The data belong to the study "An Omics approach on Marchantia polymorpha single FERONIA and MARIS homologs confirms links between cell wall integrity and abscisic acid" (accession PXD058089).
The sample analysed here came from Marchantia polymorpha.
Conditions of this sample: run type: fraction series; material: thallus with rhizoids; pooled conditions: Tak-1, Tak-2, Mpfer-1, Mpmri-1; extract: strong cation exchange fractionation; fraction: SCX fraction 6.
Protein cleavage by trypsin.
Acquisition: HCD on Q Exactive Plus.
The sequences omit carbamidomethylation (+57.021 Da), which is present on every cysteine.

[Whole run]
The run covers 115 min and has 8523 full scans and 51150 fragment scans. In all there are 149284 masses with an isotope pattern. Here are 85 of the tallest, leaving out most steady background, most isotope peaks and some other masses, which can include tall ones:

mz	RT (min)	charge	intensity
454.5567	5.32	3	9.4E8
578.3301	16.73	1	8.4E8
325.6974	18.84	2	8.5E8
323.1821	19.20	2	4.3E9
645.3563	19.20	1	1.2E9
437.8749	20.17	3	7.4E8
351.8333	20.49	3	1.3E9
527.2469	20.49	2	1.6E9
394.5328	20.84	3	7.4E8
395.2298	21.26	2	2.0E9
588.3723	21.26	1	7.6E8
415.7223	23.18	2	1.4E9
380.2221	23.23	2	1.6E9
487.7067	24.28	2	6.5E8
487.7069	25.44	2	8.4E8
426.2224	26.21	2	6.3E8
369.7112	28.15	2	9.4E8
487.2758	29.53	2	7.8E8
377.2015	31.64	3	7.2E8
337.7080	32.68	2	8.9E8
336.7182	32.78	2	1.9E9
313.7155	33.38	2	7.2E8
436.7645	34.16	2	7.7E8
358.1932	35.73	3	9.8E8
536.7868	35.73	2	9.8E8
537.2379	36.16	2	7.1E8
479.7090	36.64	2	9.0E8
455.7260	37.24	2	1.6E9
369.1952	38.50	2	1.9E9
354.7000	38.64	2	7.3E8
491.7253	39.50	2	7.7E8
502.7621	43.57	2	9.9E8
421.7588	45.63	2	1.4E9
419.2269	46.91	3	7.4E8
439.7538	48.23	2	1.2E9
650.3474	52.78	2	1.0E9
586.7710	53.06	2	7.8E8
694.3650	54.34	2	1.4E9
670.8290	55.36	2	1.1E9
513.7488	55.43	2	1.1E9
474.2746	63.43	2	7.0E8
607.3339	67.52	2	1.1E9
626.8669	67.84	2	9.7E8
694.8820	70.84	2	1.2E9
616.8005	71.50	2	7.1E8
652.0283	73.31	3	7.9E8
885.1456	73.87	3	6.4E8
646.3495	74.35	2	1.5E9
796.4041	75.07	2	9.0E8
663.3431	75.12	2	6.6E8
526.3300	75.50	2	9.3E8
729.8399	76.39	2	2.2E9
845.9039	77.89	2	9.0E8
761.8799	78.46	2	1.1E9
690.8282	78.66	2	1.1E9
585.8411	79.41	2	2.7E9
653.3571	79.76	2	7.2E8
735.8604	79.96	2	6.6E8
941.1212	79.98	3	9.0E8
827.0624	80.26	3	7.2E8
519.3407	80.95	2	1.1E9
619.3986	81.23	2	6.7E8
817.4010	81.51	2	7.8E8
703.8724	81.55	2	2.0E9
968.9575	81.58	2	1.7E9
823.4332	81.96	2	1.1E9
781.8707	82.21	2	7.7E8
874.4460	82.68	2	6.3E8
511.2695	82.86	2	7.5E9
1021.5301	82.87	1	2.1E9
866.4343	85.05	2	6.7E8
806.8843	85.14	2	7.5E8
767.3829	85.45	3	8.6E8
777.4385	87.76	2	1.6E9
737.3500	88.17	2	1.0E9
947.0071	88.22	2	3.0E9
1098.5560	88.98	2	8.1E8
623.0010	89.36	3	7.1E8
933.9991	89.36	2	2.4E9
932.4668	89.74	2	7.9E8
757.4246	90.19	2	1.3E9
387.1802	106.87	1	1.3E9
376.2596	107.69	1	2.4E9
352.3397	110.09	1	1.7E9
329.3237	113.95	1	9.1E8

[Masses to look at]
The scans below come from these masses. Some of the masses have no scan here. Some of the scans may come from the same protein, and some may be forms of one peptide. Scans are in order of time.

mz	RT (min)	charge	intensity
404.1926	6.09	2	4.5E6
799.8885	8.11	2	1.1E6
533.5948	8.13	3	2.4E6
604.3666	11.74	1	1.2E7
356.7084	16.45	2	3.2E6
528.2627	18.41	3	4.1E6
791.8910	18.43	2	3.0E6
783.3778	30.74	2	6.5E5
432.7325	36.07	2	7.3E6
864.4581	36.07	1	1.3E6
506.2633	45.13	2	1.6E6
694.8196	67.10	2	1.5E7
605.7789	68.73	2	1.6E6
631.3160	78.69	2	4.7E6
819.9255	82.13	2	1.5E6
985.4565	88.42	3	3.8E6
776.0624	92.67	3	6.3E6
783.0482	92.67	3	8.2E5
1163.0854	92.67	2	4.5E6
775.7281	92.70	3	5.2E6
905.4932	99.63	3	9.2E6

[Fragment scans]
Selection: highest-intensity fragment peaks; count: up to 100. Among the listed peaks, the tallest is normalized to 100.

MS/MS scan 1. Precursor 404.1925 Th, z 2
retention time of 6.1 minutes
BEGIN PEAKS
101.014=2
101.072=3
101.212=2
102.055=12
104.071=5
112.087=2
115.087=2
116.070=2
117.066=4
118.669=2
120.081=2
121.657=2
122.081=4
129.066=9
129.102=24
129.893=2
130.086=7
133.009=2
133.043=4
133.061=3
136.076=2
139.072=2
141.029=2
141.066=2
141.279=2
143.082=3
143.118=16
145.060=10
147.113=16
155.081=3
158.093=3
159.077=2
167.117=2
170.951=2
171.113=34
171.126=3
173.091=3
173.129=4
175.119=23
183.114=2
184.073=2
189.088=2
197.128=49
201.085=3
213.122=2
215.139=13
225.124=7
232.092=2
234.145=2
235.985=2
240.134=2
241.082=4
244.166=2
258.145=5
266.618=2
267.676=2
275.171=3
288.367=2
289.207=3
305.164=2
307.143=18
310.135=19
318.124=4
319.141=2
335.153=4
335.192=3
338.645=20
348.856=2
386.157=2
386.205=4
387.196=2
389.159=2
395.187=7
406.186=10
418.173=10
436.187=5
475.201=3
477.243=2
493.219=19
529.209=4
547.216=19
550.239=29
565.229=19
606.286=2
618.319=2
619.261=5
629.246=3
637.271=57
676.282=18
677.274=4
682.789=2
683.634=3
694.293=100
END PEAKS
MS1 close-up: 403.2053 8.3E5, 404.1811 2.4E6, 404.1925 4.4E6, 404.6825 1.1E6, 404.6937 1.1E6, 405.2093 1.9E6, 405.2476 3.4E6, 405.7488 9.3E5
Interpretation: LGSGSACR (confidence 99%)
Source protein: Diphosphomevalonate decarboxylase (AXG93_1154s1720, A0A176WRG8)
Identified fragments:
mz,ion
112.087,R-NH3 immonium
117.066,internal-GS-CO
133.043,C(cam) immonium
141.066,internal-SA-H2O
143.118,a2
145.060,internal-GS
158.093,y1-NH3
159.077,internal-SA
171.113,b2
175.119,y1
232.092,internal-SGS
240.134,b3-H2O
258.145,b3
266.618,y5-H2O^2
310.135,y6-H2O^2
318.124,y2-NH3
319.141,y6^2
335.153,y2
338.645,y7-H2O^2
389.159,y3-NH3
395.187,p-H2O^2
406.186,y3
493.219,y4
550.239,y5
619.261,y6-H2O
637.271,y6
676.282,y7-H2O
694.293,y7

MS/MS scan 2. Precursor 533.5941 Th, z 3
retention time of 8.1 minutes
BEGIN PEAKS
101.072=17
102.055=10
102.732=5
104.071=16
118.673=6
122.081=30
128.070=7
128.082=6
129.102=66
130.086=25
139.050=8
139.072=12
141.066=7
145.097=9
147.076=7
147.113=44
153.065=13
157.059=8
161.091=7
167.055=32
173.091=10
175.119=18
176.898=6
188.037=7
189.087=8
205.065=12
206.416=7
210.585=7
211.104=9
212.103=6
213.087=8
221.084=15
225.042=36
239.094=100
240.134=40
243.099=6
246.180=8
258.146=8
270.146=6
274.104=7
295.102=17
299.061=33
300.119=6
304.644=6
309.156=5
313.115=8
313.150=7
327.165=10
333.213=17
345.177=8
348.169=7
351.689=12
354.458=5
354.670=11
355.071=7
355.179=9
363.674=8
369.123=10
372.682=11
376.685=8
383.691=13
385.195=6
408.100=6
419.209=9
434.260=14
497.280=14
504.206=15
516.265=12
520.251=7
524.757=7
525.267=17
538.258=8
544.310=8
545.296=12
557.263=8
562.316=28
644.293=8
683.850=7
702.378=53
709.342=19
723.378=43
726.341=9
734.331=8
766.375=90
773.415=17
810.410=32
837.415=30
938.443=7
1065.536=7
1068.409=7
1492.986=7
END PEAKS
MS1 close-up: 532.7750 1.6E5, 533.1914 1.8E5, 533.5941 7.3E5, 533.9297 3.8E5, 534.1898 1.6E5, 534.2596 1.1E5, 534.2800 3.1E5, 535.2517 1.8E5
Interpretation: QKETSSTAGM[+15.9949]QTSVK (confidence 99%)
Source protein: Diphosphomevalonate decarboxylase (AXG93_1154s1720, A0A176WRG8)
Identified fragments:
mz,ion
101.072,a1
102.055,E immonium
129.102,y1-H2O
130.086,y1-NH3
147.113,y1
240.134,b2-NH3
246.180,y2
333.213,y3
351.689,y7-CH4SO^2
355.179,y6^2
372.682,b7-H2O^2
383.691,y7^2
419.209,y8^2
434.260,y4
544.310,y5-H2O
545.296,y5-NH3
557.263,b5-NH3
562.316,y5
644.293,b6-NH3
702.378,y7-CH4SO
709.342,y6
766.375,y7
773.415,y8-CH4SO
837.415,y8
938.443,y9

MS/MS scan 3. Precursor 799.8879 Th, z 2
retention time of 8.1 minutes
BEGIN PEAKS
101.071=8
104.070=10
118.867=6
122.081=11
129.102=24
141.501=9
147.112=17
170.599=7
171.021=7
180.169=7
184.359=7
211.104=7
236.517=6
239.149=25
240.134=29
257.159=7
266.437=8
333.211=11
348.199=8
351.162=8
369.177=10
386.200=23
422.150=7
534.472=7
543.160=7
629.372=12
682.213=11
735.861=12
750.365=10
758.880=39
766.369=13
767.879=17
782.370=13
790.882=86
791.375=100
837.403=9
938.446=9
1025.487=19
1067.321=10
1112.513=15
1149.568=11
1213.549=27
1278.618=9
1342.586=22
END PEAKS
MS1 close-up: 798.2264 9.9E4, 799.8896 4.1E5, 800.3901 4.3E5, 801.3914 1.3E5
The same neutral mass as scan 2, in a different charge state and at about the same time. The peaks in common include scan 2's y1, y3, y7, y8 and y9.
Interpretation: QKETSSTAGM[+15.9949]QTSVK (confidence 99%)
Source protein: Diphosphomevalonate decarboxylase (AXG93_1154s1720, A0A176WRG8)
Identified fragments:
mz,ion
101.071,a1
129.102,y1-H2O
147.112,y1
239.149,b2-H2O
240.134,b2-NH3
257.159,b2
333.211,y3
369.177,b3-NH3
386.200,b3
735.861,y14^2
766.369,y7
767.879,p-CH4SO^2
790.882,p-H2O^2
791.375,p-NH3^2
837.403,y8
938.446,y9
1025.487,y10
1112.513,y11
1149.568,y12-CH4SO
1213.549,y12
1342.586,y13

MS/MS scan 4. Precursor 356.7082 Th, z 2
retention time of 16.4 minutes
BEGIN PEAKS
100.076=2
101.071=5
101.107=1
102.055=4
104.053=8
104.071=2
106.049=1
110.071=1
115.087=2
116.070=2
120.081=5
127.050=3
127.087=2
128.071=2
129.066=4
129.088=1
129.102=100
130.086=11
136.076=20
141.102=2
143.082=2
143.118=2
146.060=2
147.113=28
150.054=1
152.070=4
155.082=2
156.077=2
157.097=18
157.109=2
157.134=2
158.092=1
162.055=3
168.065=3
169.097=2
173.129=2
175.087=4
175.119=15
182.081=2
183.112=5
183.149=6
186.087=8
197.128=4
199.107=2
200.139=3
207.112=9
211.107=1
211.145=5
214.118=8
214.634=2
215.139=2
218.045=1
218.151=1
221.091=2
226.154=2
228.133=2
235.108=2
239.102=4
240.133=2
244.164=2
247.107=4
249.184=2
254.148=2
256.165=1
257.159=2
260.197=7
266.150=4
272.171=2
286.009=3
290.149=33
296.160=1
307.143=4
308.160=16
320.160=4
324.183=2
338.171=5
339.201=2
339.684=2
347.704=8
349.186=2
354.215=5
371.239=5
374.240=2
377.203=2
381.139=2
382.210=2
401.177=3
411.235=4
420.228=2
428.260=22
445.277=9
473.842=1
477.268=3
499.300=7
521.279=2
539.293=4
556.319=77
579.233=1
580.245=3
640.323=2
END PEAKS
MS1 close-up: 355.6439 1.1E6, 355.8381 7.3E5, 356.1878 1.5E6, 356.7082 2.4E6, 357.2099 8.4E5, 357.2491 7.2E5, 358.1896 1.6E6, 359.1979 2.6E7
Interpretation: GVGAGPVR (confidence 98%)
Source protein: Beta-hexosaminidase (Mp_6g06940, A0AAF6BPB6)
Identified fragments:
mz,ion
101.071,internal-GA-CO
127.087,internal-GP-CO
129.066,internal-GA
129.102,a2
155.082,internal-GP
157.097,b2
157.109,y1-H2O
158.092,y1-NH3
175.119,y1
186.087,internal-GAG
197.128,internal-PV
214.118,b3
214.634,y4^2
228.133,internal-VGA
254.148,internal-GPV
257.159,y2-NH3
347.704,p-H2O^2
354.215,y3-NH3
371.239,y3
411.235,y4-NH3
428.260,y4
499.300,y5
539.293,y6-NH3
556.319,y6

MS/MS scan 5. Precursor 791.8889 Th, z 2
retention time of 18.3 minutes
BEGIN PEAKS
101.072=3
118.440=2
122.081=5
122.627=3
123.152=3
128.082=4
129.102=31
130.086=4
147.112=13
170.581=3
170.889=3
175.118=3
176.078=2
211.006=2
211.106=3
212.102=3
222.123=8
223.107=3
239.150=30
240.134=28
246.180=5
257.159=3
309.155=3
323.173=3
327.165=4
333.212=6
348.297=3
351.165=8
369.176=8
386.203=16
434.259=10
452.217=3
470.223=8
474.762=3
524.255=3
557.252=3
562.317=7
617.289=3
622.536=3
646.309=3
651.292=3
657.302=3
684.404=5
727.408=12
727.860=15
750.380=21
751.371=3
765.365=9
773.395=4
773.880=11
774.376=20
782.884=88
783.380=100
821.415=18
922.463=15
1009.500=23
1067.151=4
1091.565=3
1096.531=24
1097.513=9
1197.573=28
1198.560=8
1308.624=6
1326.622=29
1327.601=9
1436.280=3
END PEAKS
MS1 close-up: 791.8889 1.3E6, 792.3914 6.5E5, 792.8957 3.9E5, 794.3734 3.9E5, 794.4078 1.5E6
Compared with scan 2, this peptide measures about 16.00 Da lighter. Recurring here: scan 2's y1, y2, y3, y4 and y5. Moved by the same mass: that scan's y7 to 750.380, y8 to 821.415, y9 to 922.463.
Interpretation: QKETSSTAGMQTSVK (confidence 99%)
Source protein: Diphosphomevalonate decarboxylase (AXG93_1154s1720, A0A176WRG8)
Identified fragments:
mz,ion
101.072,a1
129.102,y1-H2O
130.086,y1-NH3
147.112,y1
239.150,b2-H2O
240.134,b2-NH3
246.180,y2
257.159,b2
333.212,y3
369.176,b3-NH3
386.203,b3
434.259,y4
470.223,b4-NH3
557.252,b5-NH3
562.317,y5
727.860,y14^2
750.380,y7
782.884,p-H2O^2
783.380,p-NH3^2
821.415,y8
922.463,y9
1009.500,y10
1096.531,y11
1197.573,y12
1326.622,y13

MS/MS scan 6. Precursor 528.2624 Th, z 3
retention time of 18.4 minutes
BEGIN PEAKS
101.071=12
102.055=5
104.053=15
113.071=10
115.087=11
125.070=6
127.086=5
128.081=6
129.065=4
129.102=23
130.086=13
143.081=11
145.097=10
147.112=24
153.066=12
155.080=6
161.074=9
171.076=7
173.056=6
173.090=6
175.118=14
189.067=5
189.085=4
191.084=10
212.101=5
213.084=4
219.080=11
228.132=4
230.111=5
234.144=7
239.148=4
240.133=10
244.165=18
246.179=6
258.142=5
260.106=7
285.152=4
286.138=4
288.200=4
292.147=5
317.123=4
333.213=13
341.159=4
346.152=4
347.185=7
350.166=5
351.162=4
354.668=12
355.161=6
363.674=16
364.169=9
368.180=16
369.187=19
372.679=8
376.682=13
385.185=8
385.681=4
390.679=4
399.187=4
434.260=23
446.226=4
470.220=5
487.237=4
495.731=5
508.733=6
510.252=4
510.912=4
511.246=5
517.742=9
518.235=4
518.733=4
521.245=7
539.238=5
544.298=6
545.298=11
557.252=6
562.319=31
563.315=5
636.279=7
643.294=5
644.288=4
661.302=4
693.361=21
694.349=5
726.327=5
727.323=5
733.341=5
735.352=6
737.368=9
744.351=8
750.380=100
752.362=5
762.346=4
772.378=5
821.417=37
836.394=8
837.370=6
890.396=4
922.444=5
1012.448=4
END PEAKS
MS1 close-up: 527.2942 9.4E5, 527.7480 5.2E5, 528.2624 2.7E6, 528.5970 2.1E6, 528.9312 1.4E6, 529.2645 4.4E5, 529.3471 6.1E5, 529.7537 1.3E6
Same neutral mass as scan 5, at another charge and at about the same time. Shared peaks include that scan's y1, y2, y3, y4, y5, y7 and y8.
Interpretation: QKETSSTAGMQTSVK (confidence 99%)
Source protein: Diphosphomevalonate decarboxylase (AXG93_1154s1720, A0A176WRG8)
Identified fragments:
mz,ion
101.071,a1
102.055,E immonium
104.053,M immonium
129.065,internal-AG
129.102,y1-H2O
130.086,y1-NH3
145.097,internal-TA-CO
147.112,y1
155.080,internal-TA-H2O
161.074,internal-GM-CO
171.076,internal-TS-H2O
173.090,internal-TA
189.067,internal-GM
189.085,internal-TS
212.101,internal-QT-H2O
230.111,internal-QT
239.148,b2-H2O
240.133,b2-NH3
246.179,y2
260.106,internal-MQ
333.213,y3
347.185,y6^2
372.679,b7-H2O^2
434.260,y4
446.226,internal-KETS
470.220,b4-NH3
545.298,y5-NH3
557.252,b5-NH3
562.319,y5
644.288,b6-NH3
693.361,y6
744.351,b7-H2O
750.380,y7
821.417,y8

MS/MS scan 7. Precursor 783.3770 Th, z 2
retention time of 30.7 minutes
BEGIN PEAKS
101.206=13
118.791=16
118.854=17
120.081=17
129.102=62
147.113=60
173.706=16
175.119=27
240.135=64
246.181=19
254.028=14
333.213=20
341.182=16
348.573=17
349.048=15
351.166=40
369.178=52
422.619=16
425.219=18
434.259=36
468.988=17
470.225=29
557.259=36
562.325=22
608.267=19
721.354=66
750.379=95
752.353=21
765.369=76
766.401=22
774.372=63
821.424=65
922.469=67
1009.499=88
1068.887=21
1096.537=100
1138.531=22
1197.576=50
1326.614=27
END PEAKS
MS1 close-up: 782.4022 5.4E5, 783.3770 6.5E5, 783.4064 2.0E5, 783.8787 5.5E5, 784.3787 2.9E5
Against scan 5, the neutral mass is about 17.02 Da lighter. Shared peaks include scan 5's y5, y7, y8, y9, y10, y11, y12 and y13. Shifted by that mass: scan 5's b2 to 240.135, b3 to 369.178.
Interpretation: [-17.0265]-QKETSSTAGMQTSVK (confidence 99%)
Source protein: Diphosphomevalonate decarboxylase (AXG93_1154s1720, A0A176WRG8)
Identified fragments:
mz,ion
129.102,y1-H2O
147.113,y1
240.135,b2
246.181,y2
333.213,y3
341.182,a3
351.166,b3-H2O
369.178,b3
434.259,y4
470.225,b4
557.259,b5
562.325,y5
608.267,b12-H2O^2
750.379,y7
774.372,p-H2O^2
821.424,y8
922.469,y9
1009.499,y10
1096.537,y11
1197.576,y12
1326.614,y13

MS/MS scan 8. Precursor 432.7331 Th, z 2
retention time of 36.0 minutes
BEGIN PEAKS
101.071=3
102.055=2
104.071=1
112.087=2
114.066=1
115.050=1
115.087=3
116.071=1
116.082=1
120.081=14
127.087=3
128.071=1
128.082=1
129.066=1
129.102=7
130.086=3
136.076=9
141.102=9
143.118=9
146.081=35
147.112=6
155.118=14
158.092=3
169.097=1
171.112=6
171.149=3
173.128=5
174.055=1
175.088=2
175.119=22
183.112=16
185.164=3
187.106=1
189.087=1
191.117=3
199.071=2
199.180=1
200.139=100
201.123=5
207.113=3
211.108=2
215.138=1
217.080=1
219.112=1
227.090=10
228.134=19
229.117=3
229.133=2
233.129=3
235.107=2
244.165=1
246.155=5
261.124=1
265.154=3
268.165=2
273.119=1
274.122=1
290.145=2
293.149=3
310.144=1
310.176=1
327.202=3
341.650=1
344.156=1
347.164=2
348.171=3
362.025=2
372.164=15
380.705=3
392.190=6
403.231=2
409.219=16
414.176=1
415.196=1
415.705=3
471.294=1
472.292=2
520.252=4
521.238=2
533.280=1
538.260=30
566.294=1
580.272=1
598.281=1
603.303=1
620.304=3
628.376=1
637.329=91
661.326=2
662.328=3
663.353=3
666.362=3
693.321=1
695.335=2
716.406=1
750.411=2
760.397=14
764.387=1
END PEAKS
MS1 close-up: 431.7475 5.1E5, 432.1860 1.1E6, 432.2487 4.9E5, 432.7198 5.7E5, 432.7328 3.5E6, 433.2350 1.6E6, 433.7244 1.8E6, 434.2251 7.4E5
Interpretation: NIVEYAR (confidence 99%)
Source protein: Beta-hexosaminidase (Mp_6g06940, A0AAF6BPB6)
Identified fragments:
mz,ion
102.055,E immonium
112.087,R-NH3 immonium
136.076,Y immonium
158.092,y1-NH3
175.119,y1
200.139,a2
201.123,internal-VE-CO
207.113,internal-YA-CO
211.108,b2-NH3
228.134,b2
229.117,internal-VE
235.107,internal-YA
246.155,y2
261.124,y4-NH3^2
310.176,b3-NH3
327.202,b3
392.190,y3-NH3
409.219,y3
520.252,y4-H2O
521.238,y4-NH3
538.260,y4
620.304,y5-NH3
637.329,y5
750.411,y6

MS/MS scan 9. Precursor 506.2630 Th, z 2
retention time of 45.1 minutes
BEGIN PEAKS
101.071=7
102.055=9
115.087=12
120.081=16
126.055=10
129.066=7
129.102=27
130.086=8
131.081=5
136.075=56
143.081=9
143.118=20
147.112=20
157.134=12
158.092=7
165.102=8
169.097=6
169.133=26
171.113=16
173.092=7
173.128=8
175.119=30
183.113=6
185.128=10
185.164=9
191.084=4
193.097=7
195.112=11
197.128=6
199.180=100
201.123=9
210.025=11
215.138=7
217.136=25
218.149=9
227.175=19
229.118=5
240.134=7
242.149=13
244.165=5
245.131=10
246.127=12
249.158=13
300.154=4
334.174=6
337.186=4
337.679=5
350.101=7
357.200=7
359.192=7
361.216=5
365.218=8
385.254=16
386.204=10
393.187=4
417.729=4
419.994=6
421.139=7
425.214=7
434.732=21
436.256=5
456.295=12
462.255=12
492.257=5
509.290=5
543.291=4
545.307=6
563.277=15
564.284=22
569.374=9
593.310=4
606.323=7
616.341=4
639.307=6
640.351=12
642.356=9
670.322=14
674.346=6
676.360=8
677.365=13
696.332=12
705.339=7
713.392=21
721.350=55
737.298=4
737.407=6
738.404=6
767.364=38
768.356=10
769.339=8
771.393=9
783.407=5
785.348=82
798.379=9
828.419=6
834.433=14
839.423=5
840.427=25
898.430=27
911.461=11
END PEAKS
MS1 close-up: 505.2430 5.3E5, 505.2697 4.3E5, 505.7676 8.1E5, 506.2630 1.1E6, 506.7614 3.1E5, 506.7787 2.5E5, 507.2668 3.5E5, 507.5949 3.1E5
Interpretation: IIDSM[+15.9949]AFAK (confidence 99%)
Source protein: Beta-hexosaminidase (Mp_6g06940, A0AAF6BPB6)
Identified fragments:
mz,ion
120.081,F immonium
129.102,y1-H2O
130.086,y1-NH3
147.112,y1
199.180,a2
201.123,y2-NH3
218.149,y2
227.175,b2
350.101,internal-DSM[+15.9949]
365.218,y3
421.139,internal-DSM[+15.9949]A
436.256,y4
606.323,y6-CH4SO
670.322,y6
721.350,y7-CH4SO
785.348,y7
834.433,y8-CH4SO
898.430,y8

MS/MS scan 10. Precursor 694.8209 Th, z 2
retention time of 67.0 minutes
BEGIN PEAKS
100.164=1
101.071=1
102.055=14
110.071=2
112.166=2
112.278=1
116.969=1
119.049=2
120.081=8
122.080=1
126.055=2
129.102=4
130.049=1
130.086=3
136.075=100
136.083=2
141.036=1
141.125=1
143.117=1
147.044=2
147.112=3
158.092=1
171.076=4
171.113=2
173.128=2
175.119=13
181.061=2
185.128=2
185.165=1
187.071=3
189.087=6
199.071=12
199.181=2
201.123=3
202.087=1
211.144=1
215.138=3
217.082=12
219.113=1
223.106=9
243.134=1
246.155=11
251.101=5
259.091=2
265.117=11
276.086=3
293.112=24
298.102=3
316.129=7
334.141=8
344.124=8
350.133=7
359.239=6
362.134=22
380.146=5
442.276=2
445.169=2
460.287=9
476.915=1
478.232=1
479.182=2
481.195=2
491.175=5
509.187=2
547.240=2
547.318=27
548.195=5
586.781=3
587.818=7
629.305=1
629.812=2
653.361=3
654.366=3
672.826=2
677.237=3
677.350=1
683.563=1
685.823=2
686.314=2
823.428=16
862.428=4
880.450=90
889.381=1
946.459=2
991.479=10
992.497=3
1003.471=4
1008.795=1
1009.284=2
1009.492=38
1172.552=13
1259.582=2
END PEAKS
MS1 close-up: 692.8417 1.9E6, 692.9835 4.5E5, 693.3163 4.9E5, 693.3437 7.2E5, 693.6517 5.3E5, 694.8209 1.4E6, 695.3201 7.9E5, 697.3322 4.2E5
Interpretation: ESYEGEFSTIAR (confidence 99%)
Source protein: Diphosphomevalonate decarboxylase (AXG93_1154s1720, A0A176WRG8)
Identified fragments:
mz,ion
102.055,a1
120.081,F immonium
136.075,Y immonium
158.092,y1-NH3
175.119,y1
185.128,internal-IA
187.071,internal-EG
189.087,a2
199.071,b2-H2O
215.138,internal-TI
217.082,b2
223.106,internal-SY-CO
246.155,y2
251.101,internal-SY
265.117,internal-YE-CO
293.112,internal-YE
316.129,internal-GEF-H2O
334.141,internal-GEF
350.133,internal-YEG
359.239,y3
362.134,b3-H2O
380.146,b3
442.276,y4-H2O
460.287,y4
481.195,a4
491.175,b4-H2O
509.187,b4
547.318,y5
548.195,b5-H2O
586.781,y10^2
677.237,b6-H2O
823.428,y7
880.450,y8
991.479,y9-H2O
1009.492,y9
1172.552,y10
1259.582,y11

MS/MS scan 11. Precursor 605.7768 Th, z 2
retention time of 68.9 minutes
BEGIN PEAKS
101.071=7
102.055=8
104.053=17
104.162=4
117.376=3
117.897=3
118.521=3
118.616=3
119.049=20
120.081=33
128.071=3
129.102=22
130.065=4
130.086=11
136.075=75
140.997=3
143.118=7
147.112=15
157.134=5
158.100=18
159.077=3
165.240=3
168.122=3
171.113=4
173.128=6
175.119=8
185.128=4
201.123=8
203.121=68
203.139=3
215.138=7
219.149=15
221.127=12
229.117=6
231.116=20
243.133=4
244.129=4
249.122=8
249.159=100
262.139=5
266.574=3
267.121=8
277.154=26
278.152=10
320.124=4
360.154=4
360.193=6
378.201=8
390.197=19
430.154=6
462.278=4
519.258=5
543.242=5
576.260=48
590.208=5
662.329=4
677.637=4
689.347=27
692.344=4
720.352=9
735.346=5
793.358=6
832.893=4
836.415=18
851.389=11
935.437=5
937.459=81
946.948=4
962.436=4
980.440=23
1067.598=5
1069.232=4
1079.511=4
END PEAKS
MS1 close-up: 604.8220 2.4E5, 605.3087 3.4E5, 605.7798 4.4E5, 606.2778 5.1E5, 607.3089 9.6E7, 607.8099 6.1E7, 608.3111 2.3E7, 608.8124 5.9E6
Interpretation: MVEMEEAIMK (confidence 99%)
Source protein: Diphosphomevalonate decarboxylase (AXG93_1154s1720, A0A176WRG8)
Identified fragments:
mz,ion
102.055,E immonium
104.053,M immonium
129.102,y1-H2O
130.086,y1-NH3
147.112,y1
203.121,a2
231.116,b2
278.152,y2
360.154,b3
462.278,y4
720.352,y6
851.389,y7
962.436,y8-H2O
980.440,y8
1079.511,y9

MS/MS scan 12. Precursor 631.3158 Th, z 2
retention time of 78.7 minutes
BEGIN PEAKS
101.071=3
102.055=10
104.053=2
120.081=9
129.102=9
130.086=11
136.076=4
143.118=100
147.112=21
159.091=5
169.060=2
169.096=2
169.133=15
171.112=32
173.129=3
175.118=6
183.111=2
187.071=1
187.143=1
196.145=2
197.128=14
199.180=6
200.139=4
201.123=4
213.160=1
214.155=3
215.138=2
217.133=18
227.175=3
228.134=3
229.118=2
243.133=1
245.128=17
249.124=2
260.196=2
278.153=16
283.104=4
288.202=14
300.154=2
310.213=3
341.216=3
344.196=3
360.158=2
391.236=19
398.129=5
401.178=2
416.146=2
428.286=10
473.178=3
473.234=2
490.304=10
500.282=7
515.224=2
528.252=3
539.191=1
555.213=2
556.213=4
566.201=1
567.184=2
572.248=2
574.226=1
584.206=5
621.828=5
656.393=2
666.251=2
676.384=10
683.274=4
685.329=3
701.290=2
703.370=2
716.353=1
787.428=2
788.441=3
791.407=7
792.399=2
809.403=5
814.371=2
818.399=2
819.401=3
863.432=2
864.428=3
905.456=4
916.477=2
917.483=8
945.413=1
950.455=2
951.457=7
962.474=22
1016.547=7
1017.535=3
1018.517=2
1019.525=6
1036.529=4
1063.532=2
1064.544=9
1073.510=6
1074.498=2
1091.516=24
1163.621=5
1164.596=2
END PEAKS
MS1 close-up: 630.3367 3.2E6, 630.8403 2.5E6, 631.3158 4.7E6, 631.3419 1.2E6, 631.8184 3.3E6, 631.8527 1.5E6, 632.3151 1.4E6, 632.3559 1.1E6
Interpretation: GIEGNDWVLMK (confidence 99%)
Source protein: Diphosphomevalonate decarboxylase (AXG93_1154s1720, A0A176WRG8)
Identified fragments:
mz,ion
102.055,E immonium
104.053,M immonium
129.102,y1-H2O
130.086,y1-NH3
143.118,a2
147.112,y1
159.091,W immonium
169.060,internal-EG-H2O
171.112,b2
187.071,internal-EG
213.160,internal-VL
215.138,internal-IE-CO
243.133,internal-IE
278.153,y2
300.154,b3
391.236,y3
401.178,internal-DWV
473.178,internal-GNDW
490.304,y4
515.224,internal-NDWV
676.384,y5
791.407,y6
905.456,y7
962.474,y8
1073.510,y9-H2O
1074.498,y9-NH3
1091.516,y9

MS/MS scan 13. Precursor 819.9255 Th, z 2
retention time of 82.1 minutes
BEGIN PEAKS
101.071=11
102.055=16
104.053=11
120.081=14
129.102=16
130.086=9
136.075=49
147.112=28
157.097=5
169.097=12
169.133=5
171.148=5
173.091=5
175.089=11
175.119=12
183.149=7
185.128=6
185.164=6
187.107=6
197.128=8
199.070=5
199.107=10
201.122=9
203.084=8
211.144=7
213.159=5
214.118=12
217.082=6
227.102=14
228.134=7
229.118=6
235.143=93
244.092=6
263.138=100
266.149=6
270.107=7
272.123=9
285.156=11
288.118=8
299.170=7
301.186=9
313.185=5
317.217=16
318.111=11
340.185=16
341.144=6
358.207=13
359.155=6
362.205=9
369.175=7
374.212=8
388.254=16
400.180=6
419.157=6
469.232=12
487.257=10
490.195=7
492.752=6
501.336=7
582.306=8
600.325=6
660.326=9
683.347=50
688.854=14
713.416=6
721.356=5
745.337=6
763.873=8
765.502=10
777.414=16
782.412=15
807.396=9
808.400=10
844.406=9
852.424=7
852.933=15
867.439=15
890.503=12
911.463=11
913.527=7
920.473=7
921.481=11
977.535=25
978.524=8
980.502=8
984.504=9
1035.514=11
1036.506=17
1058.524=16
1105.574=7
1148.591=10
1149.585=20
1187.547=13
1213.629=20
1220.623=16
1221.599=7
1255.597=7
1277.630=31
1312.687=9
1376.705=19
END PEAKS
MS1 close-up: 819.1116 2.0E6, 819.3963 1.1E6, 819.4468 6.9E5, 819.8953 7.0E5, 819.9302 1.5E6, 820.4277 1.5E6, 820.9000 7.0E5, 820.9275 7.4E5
Interpretation: YVVGDQSIM[+15.9949]ELAGIK (confidence 99%)
Source protein: Diphosphomevalonate decarboxylase (AXG93_1154s1720, A0A176WRG8)
Identified fragments:
mz,ion
101.071,Q immonium
102.055,E immonium
104.053,M immonium
129.102,y1-H2O
130.086,y1-NH3
136.075,Y immonium
147.112,y1
235.143,a2
263.138,b2
272.123,internal-VGD
317.217,y3
362.205,b3
388.254,y4
400.180,internal-VGDQ
501.336,y5
688.854,y13^2
713.416,y7-CH4SO
777.414,y7
844.406,b8-H2O
890.503,y8
913.527,y9-CH4SO
977.535,y9
1105.574,y10
1220.623,y11
1277.630,y12
1376.705,y13

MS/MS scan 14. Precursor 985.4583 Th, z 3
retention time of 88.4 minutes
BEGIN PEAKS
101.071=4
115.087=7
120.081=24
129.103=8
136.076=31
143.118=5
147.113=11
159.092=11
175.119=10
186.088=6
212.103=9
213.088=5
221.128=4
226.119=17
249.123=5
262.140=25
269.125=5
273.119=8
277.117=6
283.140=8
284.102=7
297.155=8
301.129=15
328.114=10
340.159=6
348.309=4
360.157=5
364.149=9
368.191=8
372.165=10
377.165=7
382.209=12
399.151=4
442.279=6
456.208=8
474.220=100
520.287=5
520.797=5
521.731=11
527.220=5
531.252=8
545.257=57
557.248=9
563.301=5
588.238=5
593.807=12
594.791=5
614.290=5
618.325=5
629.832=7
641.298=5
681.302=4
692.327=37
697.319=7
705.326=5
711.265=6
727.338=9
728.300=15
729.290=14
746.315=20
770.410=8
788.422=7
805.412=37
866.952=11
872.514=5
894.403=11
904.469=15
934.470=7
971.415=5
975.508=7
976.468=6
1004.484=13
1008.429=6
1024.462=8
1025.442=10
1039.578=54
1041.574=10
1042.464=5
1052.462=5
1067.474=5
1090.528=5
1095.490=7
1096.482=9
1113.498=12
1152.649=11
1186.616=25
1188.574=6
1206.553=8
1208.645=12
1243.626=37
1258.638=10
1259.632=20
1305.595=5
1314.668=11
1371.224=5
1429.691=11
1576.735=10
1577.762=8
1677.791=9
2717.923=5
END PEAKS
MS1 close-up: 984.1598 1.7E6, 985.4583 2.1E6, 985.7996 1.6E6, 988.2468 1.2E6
Interpretation: WNASEGTPQAAYTFDAGPNAVLFAPDDK with an M+1 precursor (confidence 99%)
Source protein: Diphosphomevalonate decarboxylase (AXG93_1154s1720, A0A176WRG8)
Identified fragments:
mz,ion
101.071,Q immonium
120.081,F immonium
129.103,y1-H2O
136.076,Y immonium
147.113,y1
159.092,W immonium
186.088,internal-NA
212.103,internal-PN
213.088,internal-PD
221.128,internal-TF-CO
226.119,internal-PQ
249.123,internal-TF
262.140,y2
269.125,internal-GPN
273.119,internal-NAS
283.140,internal-PNA
284.102,b2-NH3
297.155,internal-PQA
301.129,b2
328.114,internal-PDD
340.159,internal-AGPN
364.149,internal-TFD
368.191,internal-PQAA
372.165,b3
377.165,y3
382.209,internal-PNAV
399.151,internal-APDD
456.208,y4-H2O
474.220,y4
531.252,internal-PQAAY
545.257,y5
588.238,b5
593.807,y11^2
692.327,y6
728.300,b7-H2O
729.290,b7-NH3
746.315,b7
805.412,y7
904.469,y8
971.415,b9
975.508,y9
1024.462,b10-H2O
1025.442,b10-NH3
1042.464,b10
1095.490,b11-H2O
1096.482,b11-NH3
1113.498,b11
1186.616,y11
1243.626,y12
1314.668,y13
1429.691,y14
1576.735,y15
1677.791,y16

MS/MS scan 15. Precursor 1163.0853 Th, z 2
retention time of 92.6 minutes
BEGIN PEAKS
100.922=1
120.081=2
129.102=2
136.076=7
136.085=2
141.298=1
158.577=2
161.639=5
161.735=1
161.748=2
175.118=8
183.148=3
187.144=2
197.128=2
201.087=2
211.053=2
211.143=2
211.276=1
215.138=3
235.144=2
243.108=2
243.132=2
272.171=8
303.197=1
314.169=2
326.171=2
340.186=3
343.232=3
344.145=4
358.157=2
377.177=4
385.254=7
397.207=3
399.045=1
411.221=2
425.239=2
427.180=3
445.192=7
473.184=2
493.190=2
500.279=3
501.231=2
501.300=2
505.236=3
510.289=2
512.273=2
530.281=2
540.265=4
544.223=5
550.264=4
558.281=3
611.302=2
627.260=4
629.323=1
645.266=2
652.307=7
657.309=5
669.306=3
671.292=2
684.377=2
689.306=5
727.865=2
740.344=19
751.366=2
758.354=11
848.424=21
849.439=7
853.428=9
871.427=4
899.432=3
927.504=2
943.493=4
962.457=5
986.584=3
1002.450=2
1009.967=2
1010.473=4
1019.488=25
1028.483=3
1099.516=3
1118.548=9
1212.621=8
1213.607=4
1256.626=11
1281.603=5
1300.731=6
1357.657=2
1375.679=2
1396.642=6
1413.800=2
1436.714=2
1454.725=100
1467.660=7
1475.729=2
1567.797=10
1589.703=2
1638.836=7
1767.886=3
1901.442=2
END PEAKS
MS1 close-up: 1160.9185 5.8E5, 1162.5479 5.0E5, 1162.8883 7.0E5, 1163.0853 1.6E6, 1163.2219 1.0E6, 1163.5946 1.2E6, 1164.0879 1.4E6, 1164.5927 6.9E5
Interpretation: TIDDIEALPTPSEWSGIDIPR (confidence 99%)
Source protein: Diphosphomevalonate decarboxylase (AXG93_1154s1720, A0A176WRG8)
Identified fragments:
mz,ion
175.118,y1
183.148,internal-LP-CO
187.144,a2
197.128,b2-H2O
201.087,internal-EA
211.143,internal-LP
215.138,b2
243.132,internal-IE
272.171,y2
314.169,internal-IEA
326.171,internal-DIP
344.145,internal-IDD
358.157,internal-DIE
385.254,y3
411.221,internal-EALP
427.180,b4-H2O
445.192,b4
473.184,internal-DDIE
500.279,y4
530.281,a5
540.265,b5-H2O
558.281,b5
669.306,b6-H2O
727.865,y13^2
740.344,b7-H2O
758.354,b7
853.428,b8-H2O
943.493,y8
1256.626,y11
1357.657,y12
1436.714,y13-H2O
1454.725,y13
1567.797,y14
1638.836,y15
1767.886,y16

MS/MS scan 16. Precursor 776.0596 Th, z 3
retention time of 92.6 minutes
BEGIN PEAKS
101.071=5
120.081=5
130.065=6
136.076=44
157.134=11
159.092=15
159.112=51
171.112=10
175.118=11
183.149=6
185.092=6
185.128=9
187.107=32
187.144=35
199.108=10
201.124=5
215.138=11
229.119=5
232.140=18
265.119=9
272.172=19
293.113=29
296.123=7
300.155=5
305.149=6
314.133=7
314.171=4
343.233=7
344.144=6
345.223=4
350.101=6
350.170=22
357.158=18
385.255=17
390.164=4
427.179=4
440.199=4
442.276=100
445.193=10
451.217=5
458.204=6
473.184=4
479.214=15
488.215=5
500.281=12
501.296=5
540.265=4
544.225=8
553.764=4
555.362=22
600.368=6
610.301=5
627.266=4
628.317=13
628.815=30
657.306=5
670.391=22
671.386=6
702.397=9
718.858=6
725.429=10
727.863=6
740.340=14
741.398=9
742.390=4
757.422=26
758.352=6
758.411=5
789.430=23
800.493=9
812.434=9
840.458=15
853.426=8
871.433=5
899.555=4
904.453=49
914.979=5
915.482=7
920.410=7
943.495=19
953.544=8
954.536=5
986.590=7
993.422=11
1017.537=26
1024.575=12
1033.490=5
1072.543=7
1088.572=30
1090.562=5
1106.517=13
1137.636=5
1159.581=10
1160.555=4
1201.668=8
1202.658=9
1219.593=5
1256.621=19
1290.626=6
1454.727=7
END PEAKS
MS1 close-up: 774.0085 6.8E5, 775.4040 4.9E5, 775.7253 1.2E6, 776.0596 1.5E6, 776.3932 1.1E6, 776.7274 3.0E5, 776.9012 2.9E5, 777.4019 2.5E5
Interpretation: TIDDIEALPTPSEWSGIDIPR with an M+1 precursor (confidence 99%)
Source protein: Diphosphomevalonate decarboxylase (AXG93_1154s1720, A0A176WRG8)
Identified fragments:
mz,ion
159.092,W immonium
175.118,y1
187.144,a2
215.138,b2
272.172,y2
296.123,internal-PSE-H2O
314.133,internal-PSE
314.171,internal-IEA
344.144,internal-IDD
385.255,y3
427.179,b4-H2O
445.193,b4
473.184,internal-DDIE
500.281,y4
540.265,b5-H2O
628.815,y11^2
670.391,y6
718.858,y13-H2O^2
727.863,y13^2
740.340,b7-H2O
757.422,y7
758.352,b7
853.426,b8-H2O
871.433,b8
943.495,y8
1072.543,y9
1159.581,y10
1256.621,y11
1454.727,y13

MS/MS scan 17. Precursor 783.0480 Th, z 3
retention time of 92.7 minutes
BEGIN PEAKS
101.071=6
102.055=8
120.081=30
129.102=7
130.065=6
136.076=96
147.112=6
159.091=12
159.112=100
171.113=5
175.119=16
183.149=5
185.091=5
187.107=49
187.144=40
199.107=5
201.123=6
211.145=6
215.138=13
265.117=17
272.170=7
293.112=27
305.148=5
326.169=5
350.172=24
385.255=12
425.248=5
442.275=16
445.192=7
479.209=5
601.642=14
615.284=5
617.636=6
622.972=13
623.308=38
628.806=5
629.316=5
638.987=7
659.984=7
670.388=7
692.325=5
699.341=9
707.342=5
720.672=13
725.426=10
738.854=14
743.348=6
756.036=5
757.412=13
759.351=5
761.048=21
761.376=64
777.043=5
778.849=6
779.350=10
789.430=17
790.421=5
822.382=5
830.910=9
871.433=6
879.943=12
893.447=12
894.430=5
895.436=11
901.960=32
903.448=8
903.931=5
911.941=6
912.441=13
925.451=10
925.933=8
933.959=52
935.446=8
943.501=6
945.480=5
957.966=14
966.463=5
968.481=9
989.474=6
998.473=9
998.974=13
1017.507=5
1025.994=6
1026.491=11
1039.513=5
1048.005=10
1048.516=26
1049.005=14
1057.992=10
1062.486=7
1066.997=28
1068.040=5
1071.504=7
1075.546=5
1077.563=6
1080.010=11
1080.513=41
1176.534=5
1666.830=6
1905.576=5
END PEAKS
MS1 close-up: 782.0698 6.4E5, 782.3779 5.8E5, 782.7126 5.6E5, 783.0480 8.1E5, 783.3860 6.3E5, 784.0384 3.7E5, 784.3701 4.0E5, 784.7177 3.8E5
Relative to scan 15, the neutral mass is about 21.97 Da heavier. Shared peaks include scan 15's b2, b4, y1, y2, y3 and y8. Shifted by that mass, divided by the ion's charge: scan 15's y13^2 to 738.854.
Interpretation: TIDDIEALPTPSEWSGIDIPR plus a sodium ion in place of a proton (+21.982 Da), site not determined (confidence 90%)
Source protein: Diphosphomevalonate decarboxylase (AXG93_1154s1720, A0A176WRG8)
Identified fragments:
mz,ion
102.055,E immonium
159.091,W immonium
175.119,y1
187.144,a2
215.138,b2
272.170,y2
385.255,y3
445.192,b4
670.388,y6
738.854,y13^2
757.412,y7
777.043,p-H2O^3
830.910,y15^2
871.433,b8
895.436,y16^2
943.501,y8
968.481,b9
1057.992,y19-H2O^2
1066.997,y19^2

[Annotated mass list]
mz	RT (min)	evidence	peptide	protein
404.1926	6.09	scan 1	LGSGSACR	Diphosphomevalonate decarboxylase (A0A176WRG8)
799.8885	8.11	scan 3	QKETSSTAGM[+15.9949]QTSVK	Diphosphomevalonate decarboxylase (A0A176WRG8)
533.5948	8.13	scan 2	QKETSSTAGM[+15.9949]QTSVK	Diphosphomevalonate decarboxylase (A0A176WRG8)
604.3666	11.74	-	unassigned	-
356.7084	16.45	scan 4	GVGAGPVR	Beta-hexosaminidase (A0AAF6BPB6)
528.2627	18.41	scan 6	QKETSSTAGMQTSVK	Diphosphomevalonate decarboxylase (A0A176WRG8)
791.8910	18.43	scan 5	QKETSSTAGMQTSVK	Diphosphomevalonate decarboxylase (A0A176WRG8)
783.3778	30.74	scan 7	[-17.0265]-QKETSSTAGMQTSVK	Diphosphomevalonate decarboxylase (A0A176WRG8)
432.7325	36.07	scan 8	NIVEYAR	Beta-hexosaminidase (A0AAF6BPB6)
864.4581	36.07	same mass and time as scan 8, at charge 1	NIVEYAR	Beta-hexosaminidase (A0AAF6BPB6)
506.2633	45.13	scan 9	IIDSM[+15.9949]AFAK	Beta-hexosaminidase (A0AAF6BPB6)
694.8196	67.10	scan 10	ESYEGEFSTIAR	Diphosphomevalonate decarboxylase (A0A176WRG8)
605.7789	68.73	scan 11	MVEMEEAIMK	Diphosphomevalonate decarboxylase (A0A176WRG8)
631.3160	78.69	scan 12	GIEGNDWVLMK	Diphosphomevalonate decarboxylase (A0A176WRG8)
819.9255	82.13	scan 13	YVVGDQSIM[+15.9949]ELAGIK	Diphosphomevalonate decarboxylase (A0A176WRG8)
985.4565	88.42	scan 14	WNASEGTPQAAYTFDAGPNAVLFAPDDK with an M+1 precursor	Diphosphomevalonate decarboxylase (A0A176WRG8)
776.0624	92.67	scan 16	TIDDIEALPTPSEWSGIDIPR with an M+1 precursor	Diphosphomevalonate decarboxylase (A0A176WRG8)
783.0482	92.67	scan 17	TIDDIEALPTPSEWSGIDIPR and a sodium ion in place of a proton (+21.982 Da), position not fixed by the fragments	Diphosphomevalonate decarboxylase (A0A176WRG8)
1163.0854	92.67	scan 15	TIDDIEALPTPSEWSGIDIPR	Diphosphomevalonate decarboxylase (A0A176WRG8)
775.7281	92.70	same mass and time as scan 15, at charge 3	TIDDIEALPTPSEWSGIDIPR	Diphosphomevalonate decarboxylase (A0A176WRG8)
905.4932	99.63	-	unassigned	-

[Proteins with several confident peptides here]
- Scans 1, 2, 3, 5, 6, 7, 10, 11, 12, 13, 14, 15, 16 and 17: 8 peptides of Diphosphomevalonate decarboxylase (AXG93_1154s1720, A0A176WRG8). These scans cover residues 2-12, 148-167, 212-226, 243-252, 297-324 and 348-383 of its 419 residues.
- Scans 4, 8 and 9: 3 peptides of Beta-hexosaminidase (Mp_6g06940, A0AAF6BPB6). These scans cover residues 239-247, 289-295 and 546-553 of its 570 residues.